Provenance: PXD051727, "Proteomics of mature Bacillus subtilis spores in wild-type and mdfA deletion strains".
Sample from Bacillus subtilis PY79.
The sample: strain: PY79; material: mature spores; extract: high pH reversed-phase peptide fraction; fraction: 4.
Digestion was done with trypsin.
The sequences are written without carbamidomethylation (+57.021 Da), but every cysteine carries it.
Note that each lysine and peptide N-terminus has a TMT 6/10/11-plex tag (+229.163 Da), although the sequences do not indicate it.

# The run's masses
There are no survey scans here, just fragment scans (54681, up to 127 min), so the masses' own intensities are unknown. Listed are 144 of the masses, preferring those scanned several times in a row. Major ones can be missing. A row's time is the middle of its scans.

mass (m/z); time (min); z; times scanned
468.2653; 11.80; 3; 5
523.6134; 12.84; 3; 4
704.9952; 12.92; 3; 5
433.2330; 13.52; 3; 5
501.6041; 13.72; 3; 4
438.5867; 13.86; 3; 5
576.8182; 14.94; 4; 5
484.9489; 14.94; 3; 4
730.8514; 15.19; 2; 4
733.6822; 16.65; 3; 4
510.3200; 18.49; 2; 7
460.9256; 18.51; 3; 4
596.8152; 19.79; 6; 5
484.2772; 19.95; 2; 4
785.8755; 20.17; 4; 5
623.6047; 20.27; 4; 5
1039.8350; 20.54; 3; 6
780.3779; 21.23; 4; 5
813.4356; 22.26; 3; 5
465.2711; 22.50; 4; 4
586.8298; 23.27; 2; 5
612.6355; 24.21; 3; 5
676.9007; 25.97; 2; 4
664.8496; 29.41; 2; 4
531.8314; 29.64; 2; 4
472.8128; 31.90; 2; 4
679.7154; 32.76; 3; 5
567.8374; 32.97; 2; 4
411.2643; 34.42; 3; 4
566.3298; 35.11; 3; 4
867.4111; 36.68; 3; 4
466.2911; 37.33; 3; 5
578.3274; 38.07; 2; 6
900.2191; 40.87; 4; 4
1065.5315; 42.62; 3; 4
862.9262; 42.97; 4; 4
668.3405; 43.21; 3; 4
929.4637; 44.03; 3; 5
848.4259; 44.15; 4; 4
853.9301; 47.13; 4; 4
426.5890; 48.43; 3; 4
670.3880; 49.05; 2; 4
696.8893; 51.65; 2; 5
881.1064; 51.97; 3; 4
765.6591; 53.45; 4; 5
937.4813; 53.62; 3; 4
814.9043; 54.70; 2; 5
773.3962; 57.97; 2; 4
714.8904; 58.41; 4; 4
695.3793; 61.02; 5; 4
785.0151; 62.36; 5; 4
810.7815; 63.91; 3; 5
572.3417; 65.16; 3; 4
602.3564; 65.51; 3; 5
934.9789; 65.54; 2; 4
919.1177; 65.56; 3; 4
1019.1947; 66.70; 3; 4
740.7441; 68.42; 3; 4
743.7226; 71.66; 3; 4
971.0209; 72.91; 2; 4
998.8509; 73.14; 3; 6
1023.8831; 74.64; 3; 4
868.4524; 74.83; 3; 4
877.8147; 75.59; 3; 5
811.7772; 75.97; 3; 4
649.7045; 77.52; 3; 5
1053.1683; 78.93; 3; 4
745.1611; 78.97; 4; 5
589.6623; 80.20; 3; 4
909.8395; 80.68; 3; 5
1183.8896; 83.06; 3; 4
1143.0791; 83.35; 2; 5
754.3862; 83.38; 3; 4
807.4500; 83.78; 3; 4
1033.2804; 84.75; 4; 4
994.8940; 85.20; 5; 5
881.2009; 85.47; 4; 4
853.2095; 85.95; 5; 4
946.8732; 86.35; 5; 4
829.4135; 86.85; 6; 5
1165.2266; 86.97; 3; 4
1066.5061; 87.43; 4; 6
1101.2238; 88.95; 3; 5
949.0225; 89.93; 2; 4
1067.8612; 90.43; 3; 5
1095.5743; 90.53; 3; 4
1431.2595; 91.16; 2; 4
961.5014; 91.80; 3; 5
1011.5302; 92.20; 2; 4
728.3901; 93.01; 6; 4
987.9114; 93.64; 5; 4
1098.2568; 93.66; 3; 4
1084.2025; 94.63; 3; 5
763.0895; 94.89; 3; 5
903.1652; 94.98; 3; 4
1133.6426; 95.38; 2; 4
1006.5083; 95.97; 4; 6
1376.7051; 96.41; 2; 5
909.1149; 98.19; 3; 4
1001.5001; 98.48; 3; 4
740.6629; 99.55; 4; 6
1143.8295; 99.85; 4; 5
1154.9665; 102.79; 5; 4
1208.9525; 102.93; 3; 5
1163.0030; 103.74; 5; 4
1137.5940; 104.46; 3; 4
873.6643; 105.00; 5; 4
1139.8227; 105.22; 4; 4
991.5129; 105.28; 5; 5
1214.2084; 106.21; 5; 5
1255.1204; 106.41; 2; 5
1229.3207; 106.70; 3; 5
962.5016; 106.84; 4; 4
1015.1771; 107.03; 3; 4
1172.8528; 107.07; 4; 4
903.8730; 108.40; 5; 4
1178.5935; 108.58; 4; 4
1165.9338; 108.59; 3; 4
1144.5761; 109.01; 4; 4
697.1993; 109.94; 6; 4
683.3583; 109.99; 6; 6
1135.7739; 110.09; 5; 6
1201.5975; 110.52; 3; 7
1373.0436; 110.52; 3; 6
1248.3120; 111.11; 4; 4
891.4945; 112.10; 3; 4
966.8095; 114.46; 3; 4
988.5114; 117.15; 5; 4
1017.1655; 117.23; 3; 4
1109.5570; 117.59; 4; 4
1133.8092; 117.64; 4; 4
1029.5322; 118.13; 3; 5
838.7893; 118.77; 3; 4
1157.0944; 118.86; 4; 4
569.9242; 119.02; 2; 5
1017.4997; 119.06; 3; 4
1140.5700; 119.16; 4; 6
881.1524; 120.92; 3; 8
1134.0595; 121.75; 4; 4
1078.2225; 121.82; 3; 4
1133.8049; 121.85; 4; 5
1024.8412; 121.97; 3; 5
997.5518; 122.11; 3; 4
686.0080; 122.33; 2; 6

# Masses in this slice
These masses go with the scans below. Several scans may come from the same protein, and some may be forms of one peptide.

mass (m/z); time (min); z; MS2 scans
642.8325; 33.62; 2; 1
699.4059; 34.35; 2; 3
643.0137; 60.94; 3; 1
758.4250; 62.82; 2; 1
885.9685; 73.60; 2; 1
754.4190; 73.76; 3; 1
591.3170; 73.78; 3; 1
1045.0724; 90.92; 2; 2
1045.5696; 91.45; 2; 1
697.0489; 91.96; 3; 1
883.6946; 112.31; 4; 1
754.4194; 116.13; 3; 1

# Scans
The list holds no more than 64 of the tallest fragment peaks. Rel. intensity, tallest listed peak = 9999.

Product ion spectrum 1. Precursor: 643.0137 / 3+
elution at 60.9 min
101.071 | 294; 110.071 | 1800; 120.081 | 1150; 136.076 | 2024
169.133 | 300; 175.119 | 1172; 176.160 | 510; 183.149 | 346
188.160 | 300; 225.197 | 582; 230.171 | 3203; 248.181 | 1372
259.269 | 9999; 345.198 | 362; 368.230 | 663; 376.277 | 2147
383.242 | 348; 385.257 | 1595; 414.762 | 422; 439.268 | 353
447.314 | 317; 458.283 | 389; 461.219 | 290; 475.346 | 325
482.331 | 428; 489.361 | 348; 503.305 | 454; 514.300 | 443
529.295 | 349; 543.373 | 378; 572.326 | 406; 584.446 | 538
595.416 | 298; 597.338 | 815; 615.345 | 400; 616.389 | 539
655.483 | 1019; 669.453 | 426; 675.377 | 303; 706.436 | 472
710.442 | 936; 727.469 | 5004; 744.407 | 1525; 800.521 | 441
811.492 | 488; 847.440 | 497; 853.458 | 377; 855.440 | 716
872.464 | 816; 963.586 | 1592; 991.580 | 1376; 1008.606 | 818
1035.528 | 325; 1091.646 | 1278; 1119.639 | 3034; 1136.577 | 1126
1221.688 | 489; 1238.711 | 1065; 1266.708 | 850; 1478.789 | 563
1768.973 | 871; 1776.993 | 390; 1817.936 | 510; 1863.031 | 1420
Shortlist:
  RLIDTYQFM(+15.99)EPLR: confident
Assignments:
ion	m/z
y1 +R	175.119
y3 +PL	385.257
y4 +E	514.300
b4	727.469
b5++ +T	414.762
b6 +Y	991.580
b7 +Q	1119.639
b8 +F	1266.708
y3-NH3	368.230
y5-CH4SO	597.338
y6-CH4SO	744.407
y7-CH4SO	872.464
y8-CH4SO	1035.528
y9-CH4SO	1136.577
b2-NH3	482.331
b3-NH3	595.416
b4-NH3	710.442
b5-NH3	811.492
b10-CH4SO	1478.789
a3	584.446
a6	963.586
a7	1091.646
a8	1238.711
immonium Q	101.071
immonium F	120.081
immonium Y	136.076
intact tag	230.171

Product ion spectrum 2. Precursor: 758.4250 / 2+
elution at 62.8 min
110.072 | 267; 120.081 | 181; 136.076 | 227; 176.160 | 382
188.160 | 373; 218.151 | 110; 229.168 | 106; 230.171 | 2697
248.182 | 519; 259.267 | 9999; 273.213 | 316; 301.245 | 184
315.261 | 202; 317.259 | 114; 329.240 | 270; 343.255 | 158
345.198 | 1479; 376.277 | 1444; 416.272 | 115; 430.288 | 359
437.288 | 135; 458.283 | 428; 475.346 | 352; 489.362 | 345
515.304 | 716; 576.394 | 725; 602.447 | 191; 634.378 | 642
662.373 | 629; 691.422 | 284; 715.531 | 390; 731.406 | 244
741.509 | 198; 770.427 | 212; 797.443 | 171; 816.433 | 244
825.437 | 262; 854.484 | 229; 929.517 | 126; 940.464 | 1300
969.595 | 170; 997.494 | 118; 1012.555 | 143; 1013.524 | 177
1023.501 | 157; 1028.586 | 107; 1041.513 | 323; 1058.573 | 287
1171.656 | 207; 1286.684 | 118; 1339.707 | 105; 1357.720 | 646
Shortlist:
  DLGFYDTVK: confident
Assignments:
ion	m/z
y1 +K	376.277
y2 +V	475.346
y3 +T	576.394
y4 +D	691.422
y5 +Y	854.484
y7 +GF	1058.573
y8 +L	1171.656
b1 +D	345.198
b2 +L	458.283
b3 +G	515.304
b4 +F	662.373
b5 +Y	825.437
b6 +D	940.464
b7 +T	1041.513
b7-H2O	1023.501
a2	430.288
a4	634.378
a5	797.443
a7	1013.524
immonium F	120.081
immonium Y	136.076
intact tag	230.171

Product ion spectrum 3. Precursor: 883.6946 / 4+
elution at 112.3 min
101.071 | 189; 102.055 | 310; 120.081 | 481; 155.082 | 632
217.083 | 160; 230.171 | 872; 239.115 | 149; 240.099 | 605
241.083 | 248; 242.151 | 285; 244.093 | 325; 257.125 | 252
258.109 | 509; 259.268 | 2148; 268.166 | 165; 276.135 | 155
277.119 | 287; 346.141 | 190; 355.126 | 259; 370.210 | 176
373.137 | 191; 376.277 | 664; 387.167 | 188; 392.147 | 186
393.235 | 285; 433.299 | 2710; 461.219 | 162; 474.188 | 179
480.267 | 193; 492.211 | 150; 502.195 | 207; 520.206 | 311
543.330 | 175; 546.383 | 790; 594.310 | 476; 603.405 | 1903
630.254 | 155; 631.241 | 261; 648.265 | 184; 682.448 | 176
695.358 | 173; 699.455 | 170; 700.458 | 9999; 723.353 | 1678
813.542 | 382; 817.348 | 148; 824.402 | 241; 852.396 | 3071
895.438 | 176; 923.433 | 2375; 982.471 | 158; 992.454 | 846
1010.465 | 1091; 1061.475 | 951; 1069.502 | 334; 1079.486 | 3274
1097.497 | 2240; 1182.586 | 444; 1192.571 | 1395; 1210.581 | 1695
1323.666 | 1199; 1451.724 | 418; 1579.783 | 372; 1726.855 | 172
Shortlist:
  YSNEEASSIIQQFEDQFSEQEIPGIGK: confident
Assignments:
ion	m/z
y1 +K	376.277
y2 +G	433.299
y3 +I	546.383
y4 +G	603.405
y5 +P	700.458
y6 +I	813.542
b1 +Y	393.235
b2 +S	480.267
b3 +N	594.310
b4 +E	723.353
b5 +E	852.396
b6 +A	923.433
b7 +S	1010.465
b8 +S	1097.497
b9 +I	1210.581
b10 +I	1323.666
b11 +Q	1451.724
b12 +Q	1579.783
b13 +F	1726.855
b7-H2O	992.454
b8-H2O	1079.486
b9-H2O	1192.571
a4	695.358
a5	824.402
a6	895.438
a7	982.471
a8	1069.502
a9	1182.586
internal PG	155.082
internal SE	217.083
internal EQ-H2O	240.099
internal IQ	242.151
internal NE	244.093
internal QQ	257.125
internal EQ	258.109
internal IPG	268.166
internal QF	276.135
internal FE	277.119
internal NEE-H2O	355.126
internal IQQ	370.210
internal NEE	373.137
internal FED	392.147
internal SEQE	474.188
internal QFSE	492.211
internal QFED	520.206
immonium Q	101.071
immonium E	102.055
immonium F	120.081
intact tag	230.171

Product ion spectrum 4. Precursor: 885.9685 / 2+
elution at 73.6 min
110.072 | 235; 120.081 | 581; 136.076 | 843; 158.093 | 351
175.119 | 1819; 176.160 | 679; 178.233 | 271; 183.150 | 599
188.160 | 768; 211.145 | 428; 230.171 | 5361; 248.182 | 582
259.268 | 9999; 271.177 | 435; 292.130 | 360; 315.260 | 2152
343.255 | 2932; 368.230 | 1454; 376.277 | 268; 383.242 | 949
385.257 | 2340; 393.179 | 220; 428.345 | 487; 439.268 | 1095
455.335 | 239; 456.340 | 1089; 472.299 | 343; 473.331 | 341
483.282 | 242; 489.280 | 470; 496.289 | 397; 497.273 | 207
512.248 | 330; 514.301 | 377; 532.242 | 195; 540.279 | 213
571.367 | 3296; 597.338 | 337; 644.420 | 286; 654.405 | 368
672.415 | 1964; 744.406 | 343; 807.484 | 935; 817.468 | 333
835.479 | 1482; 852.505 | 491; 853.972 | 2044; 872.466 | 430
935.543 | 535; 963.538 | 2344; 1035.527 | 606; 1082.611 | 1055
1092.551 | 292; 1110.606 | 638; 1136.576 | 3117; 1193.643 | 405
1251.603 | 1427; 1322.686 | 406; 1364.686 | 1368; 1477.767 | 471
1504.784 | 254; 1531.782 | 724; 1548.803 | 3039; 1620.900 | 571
Compared with scan 1, the neutral mass is about 156.10 Da lighter. Recurring here: scan 1's y1, y3 and y4. Moved by the same mass: that scan's b4 to 571.367 (b3 here), b6 to 835.479 (b5 here), b7 to 963.538 (b6 here), b8 to 1110.606 (b7 here).
Shortlist:
  LIDTYQFM(+15.99)EPLR: confident
Assignments:
ion	m/z
y1 +R	175.119
y3 +PL	385.257
y4 +E	514.301
b1 +L	343.255
b2 +I	456.340
b3 +D	571.367
b4 +T	672.415
b5 +Y	835.479
b6 +Q	963.538
b7 +F	1110.606
y1-NH3	158.093
y2-NH3	271.177
y3-NH3	368.230
y4-H2O	496.289
y4-NH3	497.273
y5-CH4SO	597.338
y6-CH4SO	744.406
y7-CH4SO	872.466
y8-CH4SO	1035.527
y9-CH4SO	1136.576
y10-CH4SO	1251.603
y11-CH4SO	1364.686
b4-H2O	654.405
b5-H2O	817.468
b8-CH4SO	1193.643
b9-CH4SO	1322.686
a1	315.260
a2	428.345
a4	644.420
a5	807.484
a6	935.543
a7	1082.611
p-CH4SO++	853.972
internal TYQ	393.179
immonium F	120.081
immonium Y	136.076
intact tag	230.171

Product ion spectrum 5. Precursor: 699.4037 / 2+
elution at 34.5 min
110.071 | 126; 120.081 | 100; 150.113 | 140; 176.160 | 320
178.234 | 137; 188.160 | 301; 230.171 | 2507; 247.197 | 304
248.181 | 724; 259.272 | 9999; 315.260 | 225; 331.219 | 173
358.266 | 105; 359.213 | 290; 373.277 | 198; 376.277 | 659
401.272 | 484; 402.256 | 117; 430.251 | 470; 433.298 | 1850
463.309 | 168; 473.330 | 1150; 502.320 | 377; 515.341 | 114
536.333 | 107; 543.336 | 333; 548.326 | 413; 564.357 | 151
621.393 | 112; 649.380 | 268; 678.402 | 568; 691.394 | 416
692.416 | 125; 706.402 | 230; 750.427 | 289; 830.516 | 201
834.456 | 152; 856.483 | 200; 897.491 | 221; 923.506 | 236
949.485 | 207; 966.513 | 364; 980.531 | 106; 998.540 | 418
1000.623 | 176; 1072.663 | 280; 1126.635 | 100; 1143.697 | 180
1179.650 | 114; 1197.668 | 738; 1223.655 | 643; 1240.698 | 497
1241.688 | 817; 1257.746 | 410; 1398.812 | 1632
Shortlist:
  EAIYQTSK: fairly confident
Assignments:
ion	m/z
y1 +K	376.277
y2 +S	463.309
y3 +T	564.357
y4 +Q	692.416
b1 +E	359.213
b2 +A	430.251
b3 +I	543.336
b4 +Y	706.402
b5 +Q	834.456
y1-H2O	358.266
a1	331.219
a2	402.256
a3	515.341
a4	678.402
intact tag	230.171

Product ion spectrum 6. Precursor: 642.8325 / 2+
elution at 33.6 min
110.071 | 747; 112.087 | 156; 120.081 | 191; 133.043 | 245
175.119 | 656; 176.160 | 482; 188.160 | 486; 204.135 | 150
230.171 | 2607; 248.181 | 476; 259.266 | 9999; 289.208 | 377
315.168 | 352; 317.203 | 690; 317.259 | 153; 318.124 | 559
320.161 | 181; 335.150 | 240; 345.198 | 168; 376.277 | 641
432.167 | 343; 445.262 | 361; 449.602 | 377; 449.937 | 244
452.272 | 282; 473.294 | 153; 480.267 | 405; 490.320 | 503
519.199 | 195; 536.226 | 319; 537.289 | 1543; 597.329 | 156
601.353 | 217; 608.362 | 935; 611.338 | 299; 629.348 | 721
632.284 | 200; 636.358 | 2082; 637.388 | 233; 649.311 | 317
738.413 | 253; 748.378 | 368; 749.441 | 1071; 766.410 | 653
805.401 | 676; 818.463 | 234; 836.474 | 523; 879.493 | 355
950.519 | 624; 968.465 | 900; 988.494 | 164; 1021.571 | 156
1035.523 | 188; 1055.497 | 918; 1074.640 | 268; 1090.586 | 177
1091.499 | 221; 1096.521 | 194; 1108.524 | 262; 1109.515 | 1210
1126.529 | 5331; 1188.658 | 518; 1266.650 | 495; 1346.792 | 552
Shortlist:
  SYGVLSNCR: confident
Assignments:
ion	m/z
y1 +R	175.119
y2 +C	335.150
y4 +SN	536.226
y5 +L	649.311
y6 +V	748.378
y7 +G	805.401
y8 +Y	968.465
b1 +S	317.203
b2 +Y	480.267
b3 +G	537.289
b4 +V	636.358
b5 +L	749.441
b6 +S	836.474
b7 +N	950.519
y2-NH3	318.124
y3-NH3	432.167
y4-NH3	519.199
y5-NH3	632.284
b6-H2O	818.463
a1	289.208
a2	452.272
a4	608.362
internal LSN	315.168
internal YGV	320.161
immonium R-NH3	112.087
immonium C(cam)	133.043
intact tag	230.171

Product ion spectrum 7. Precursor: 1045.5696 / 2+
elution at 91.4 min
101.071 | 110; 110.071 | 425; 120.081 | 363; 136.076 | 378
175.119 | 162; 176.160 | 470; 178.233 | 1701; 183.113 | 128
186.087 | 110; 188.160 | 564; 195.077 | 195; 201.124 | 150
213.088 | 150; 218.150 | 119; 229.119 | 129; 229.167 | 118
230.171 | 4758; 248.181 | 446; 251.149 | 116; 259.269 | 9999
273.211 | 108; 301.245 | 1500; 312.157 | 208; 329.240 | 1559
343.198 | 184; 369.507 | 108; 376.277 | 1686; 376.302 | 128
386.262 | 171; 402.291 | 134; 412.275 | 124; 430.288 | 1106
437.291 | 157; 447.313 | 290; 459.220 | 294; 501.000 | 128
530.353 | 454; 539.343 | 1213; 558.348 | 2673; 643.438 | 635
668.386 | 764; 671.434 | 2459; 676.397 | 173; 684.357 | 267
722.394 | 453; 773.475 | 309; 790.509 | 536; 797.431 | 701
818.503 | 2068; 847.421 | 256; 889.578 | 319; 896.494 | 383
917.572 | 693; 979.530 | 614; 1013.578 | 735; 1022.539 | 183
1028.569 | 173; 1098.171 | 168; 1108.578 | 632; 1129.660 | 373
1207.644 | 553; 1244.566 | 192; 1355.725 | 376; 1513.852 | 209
Shortlist:
  VTQLFVEM(+15.99)VEEYK as its M+1 isotope: confident
Assignments:
ion	m/z
y1 +K	376.277
y2 +Y	539.343
y3 +E	668.386
y4 +E	797.431
y5 +V	896.494
b1 +V	329.240
b2 +T	430.288
b3 +Q	558.348
b4 +L	671.434
b5 +F	818.503
b6 +V	917.572
y6-CH4SO	979.530
y7-CH4SO	1108.578
y8-CH4SO	1207.644
b2-H2O	412.275
b8-CH4SO	1129.660
a1	301.245
a2	402.291
a3	530.353
a4	643.438
a5	790.509
a6	889.578
internal TQL	343.198
immonium Q	101.071
immonium F	120.081
immonium Y	136.076
intact tag	230.171

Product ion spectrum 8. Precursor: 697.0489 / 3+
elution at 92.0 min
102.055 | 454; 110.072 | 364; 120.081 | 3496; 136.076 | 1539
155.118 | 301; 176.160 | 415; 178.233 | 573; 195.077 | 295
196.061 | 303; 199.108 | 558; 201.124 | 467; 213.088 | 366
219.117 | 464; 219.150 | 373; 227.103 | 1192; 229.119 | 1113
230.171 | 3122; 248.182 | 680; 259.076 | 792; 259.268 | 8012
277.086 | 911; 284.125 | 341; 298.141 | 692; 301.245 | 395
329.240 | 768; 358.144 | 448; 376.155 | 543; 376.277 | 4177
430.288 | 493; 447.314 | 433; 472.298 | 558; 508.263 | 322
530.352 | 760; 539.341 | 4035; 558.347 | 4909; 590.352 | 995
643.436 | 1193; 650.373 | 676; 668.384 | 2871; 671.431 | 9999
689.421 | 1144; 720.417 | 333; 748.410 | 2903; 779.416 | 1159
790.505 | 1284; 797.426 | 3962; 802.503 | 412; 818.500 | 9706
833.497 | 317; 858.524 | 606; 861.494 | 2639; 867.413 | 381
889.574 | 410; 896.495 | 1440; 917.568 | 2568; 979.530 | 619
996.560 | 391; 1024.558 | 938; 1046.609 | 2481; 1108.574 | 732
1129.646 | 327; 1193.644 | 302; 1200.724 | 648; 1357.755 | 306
Shortlist:
  VTQLFVEM(+15.99)VEEYK: confident
Assignments:
ion	m/z
y1 +K	376.277
y2 +Y	539.341
y3 +E	668.384
y4 +E	797.426
y5 +V	896.495
b1 +V	329.240
b2 +T	430.288
b3 +Q	558.347
b4 +L	671.431
b5 +F	818.500
b6 +V	917.568
b7 +E	1046.609
b8 +M(+15.99)	1193.644
y3-H2O	650.373
y4-H2O	779.416
y6-CH4SO	979.530
y7-CH4SO	1108.574
b8-CH4SO	1129.646
b10-CH4SO	1357.755
a1	301.245
a3	530.352
a4	643.436
a5	790.505
a6	889.574
internal VE-CO	201.124
internal VE	229.119
internal EM(+15.99)-H2O	259.076
internal EM(+15.99)	277.086
internal VEM(+15.99)-H2O	358.144
internal VEM(+15.99)	376.155
immonium E	102.055
immonium F	120.081
immonium Y	136.076
intact tag	230.171

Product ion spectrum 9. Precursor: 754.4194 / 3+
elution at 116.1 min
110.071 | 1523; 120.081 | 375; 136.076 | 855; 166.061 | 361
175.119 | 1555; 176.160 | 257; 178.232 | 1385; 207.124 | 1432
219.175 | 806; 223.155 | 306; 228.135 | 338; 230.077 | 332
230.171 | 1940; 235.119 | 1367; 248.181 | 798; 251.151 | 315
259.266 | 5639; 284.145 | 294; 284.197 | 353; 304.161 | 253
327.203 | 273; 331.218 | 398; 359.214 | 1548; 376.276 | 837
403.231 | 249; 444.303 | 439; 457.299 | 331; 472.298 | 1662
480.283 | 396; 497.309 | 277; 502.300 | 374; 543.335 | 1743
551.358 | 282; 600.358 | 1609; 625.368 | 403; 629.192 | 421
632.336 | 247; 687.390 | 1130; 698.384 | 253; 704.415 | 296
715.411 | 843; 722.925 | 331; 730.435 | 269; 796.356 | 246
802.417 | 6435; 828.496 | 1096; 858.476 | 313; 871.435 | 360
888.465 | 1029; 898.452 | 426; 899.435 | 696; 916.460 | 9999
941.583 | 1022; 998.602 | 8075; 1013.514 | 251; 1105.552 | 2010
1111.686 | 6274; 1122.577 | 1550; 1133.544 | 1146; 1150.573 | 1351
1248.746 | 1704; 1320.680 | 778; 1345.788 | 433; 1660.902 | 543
Shortlist:
  EIAGSDNPHLGLLNVVVER: confident
Assignments:
ion	m/z
y1 +R	175.119
y2 +E	304.161
y3 +V	403.231
y4 +V	502.300
y6 +NV	715.411
y7 +L	828.496
y8 +L	941.583
y9 +G	998.602
y10 +L	1111.686
y11 +H	1248.746
y12 +P	1345.788
b1 +E	359.214
b2 +I	472.298
b3 +A	543.335
b4 +G	600.358
b5 +S	687.390
b6 +D	802.417
b7 +N	916.460
b8 +P	1013.514
b9 +H	1150.573
b10++ +L	632.336
b11 +G	1320.680
b14 +LLN	1660.902
y6-NH3	698.384
b7-H2O	898.452
b7-NH3	899.435
b9-NH3	1133.544
a1	331.218
a2	444.303
a7	888.465
a9	1122.577
internal PH-CO	207.124
internal HL-CO	223.155
internal LN	228.135
internal DN	230.077
internal PH	235.119
internal HL	251.151
internal LGL	284.197
internal LNV	327.203
immonium H	110.071
intact tag	230.171

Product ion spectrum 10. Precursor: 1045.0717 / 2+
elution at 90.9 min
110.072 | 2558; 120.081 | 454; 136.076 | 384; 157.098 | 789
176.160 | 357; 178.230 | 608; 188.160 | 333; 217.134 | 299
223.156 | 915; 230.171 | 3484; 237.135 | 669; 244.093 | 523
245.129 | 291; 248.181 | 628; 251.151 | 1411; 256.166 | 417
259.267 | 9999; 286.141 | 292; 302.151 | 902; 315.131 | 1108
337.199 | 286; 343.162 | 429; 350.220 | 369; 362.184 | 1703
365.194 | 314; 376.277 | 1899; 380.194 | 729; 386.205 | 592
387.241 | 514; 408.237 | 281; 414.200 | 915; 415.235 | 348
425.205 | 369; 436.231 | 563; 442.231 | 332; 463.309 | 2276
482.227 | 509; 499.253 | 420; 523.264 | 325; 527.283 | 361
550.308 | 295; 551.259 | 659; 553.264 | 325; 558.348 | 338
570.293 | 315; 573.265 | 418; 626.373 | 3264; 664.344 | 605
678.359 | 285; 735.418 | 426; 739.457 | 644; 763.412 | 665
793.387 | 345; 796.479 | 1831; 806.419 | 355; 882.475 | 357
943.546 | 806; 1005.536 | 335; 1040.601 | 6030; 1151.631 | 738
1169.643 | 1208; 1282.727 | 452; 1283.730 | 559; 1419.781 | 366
Shortlist:
  VTQLFVEM(+15.99)VEEYK: tentative
Assignments:
ion	m/z
y1 +K	376.277
b3 +VTQ	558.348
immonium F	120.081
immonium Y	136.076
intact tag	230.171

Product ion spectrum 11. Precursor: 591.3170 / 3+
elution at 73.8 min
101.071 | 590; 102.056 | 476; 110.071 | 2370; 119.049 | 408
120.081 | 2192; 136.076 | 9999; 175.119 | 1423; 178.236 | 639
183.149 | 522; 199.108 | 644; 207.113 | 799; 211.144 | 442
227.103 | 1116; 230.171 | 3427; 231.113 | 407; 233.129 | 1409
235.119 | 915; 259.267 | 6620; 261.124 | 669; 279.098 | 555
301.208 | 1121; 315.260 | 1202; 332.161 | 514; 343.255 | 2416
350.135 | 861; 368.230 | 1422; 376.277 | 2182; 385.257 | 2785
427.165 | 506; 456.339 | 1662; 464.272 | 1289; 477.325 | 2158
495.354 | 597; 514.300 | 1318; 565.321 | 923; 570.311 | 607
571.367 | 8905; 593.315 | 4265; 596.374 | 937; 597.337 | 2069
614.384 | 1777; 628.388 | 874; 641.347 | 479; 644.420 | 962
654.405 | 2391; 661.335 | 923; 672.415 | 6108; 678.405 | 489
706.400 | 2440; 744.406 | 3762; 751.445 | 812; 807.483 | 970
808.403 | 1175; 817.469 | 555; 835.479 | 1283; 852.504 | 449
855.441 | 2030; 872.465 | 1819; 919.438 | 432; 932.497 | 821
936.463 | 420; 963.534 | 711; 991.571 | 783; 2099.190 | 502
Shortlist:
  LIDTYQFM(+15.99)EPLR as its M+1 isotope: confident
Assignments:
ion	m/z
y1 +R	175.119
y3 +PL	385.257
y4 +E	514.300
y5 +M(+15.99)	661.335
y6 +F	808.403
y7 +Q	936.463
b1 +L	343.255
b2 +I	456.339
b3 +D	571.367
b4 +T	672.415
b5 +Y	835.479
b6 +Q	963.534
y3-NH3	368.230
y5-CH4SO	597.337
y6-CH4SO	744.406
y7-CH4SO	872.465
y7-NH3	919.438
b4-H2O	654.405
b5-H2O	817.469
a1	315.260
a4	644.420
a5	807.483
internal PL-CO	183.149
internal EP-CO	199.108
internal PL	211.144
internal EP	227.103
immonium Q	101.071
immonium E	102.056
immonium F	120.081
immonium Y	136.076
intact tag	230.171

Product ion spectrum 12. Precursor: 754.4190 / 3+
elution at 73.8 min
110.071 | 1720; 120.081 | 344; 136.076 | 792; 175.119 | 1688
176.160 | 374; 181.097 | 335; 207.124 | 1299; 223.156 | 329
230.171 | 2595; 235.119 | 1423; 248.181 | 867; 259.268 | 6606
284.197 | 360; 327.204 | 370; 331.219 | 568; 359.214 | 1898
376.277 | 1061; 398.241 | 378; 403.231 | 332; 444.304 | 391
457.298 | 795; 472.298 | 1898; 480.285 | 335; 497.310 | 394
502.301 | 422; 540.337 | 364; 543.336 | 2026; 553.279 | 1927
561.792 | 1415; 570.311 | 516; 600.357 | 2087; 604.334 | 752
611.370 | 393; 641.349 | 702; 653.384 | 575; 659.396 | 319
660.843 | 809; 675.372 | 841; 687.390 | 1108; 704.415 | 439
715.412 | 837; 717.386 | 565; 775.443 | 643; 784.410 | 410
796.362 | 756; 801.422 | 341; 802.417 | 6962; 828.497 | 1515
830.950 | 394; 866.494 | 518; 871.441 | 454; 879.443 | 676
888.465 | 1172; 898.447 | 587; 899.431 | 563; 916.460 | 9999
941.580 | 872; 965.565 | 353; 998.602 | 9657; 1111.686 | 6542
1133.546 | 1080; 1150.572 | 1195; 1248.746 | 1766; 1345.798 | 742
Same precursor as scan 9, but 42 min earlier. Recurring here: scan 9's y4, y6, y7, y8, y9, y10, y11 and y12.
Shortlist:
  EIAGSDNPHLGLLNVVVER: confident
Assignments:
ion	m/z
y1 +R	175.119
y3 +VE	403.231
y4 +V	502.301
y6 +NV	715.412
y7 +L	828.497
y8 +L	941.580
y9 +G	998.602
y10 +L	1111.686
y11 +H	1248.746
y12 +P	1345.798
b1 +E	359.214
b2 +I	472.298
b3 +A	543.336
b4 +G	600.357
b5 +S	687.390
b6 +D	802.417
b7 +N	916.460
b9 +PH	1150.572
b11++ +LG	660.843
b12++ +L	717.386
b14++ +LN	830.950
b6-H2O	784.410
b7-H2O	898.447
b7-NH3	899.431
b9-NH3	1133.546
a1	331.219
a2	444.304
a5	659.396
a7	888.465
internal PH-CO	207.124
internal PH	235.119
internal LGL	284.197
internal LNV	327.204
internal GLLN	398.241
immonium H	110.071
intact tag	230.171

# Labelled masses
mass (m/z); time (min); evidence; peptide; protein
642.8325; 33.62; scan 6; SYGVLSNCR; mcsB
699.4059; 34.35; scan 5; EAIYQTSK; mcsB
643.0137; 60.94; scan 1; RLIDTYQFM(+15.99)EPLR; pdxT
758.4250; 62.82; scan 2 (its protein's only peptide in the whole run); DLGFYDTVK; sspF (rests on one peptide)
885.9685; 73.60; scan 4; LIDTYQFM(+15.99)EPLR; pdxT
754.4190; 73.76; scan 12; EIAGSDNPHLGLLNVVVER; pdxT
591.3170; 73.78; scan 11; LIDTYQFM(+15.99)EPLR as its M+1 isotope; pdxT
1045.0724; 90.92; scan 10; VTQLFVEM(+15.99)VEEYK (only a guess); pdxT, if the peptide is right
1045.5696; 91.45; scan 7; VTQLFVEM(+15.99)VEEYK as its M+1 isotope; pdxT
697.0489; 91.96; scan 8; VTQLFVEM(+15.99)VEEYK; pdxT
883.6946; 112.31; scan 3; YSNEEASSIIQQFEDQFSEQEIPGIGK; mcsB
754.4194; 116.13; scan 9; EIAGSDNPHLGLLNVVVER; pdxT

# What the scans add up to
- Scans 1, 4, 7, 8, 9, 11 and 12: 4 peptides of Pyridoxal 5'-phosphate synthase subunit PdxT (pdxT, P37528). These scans cover residues 54-66, 88-106 and 179-191 of its 196 residues. Scan 10 may belong here too.
- Scans 3, 5 and 6: 3 peptides of Protein-arginine kinase (mcsB, P37570). These scans cover residues 45-71, 256-263 and 273-281 of its 363 residues.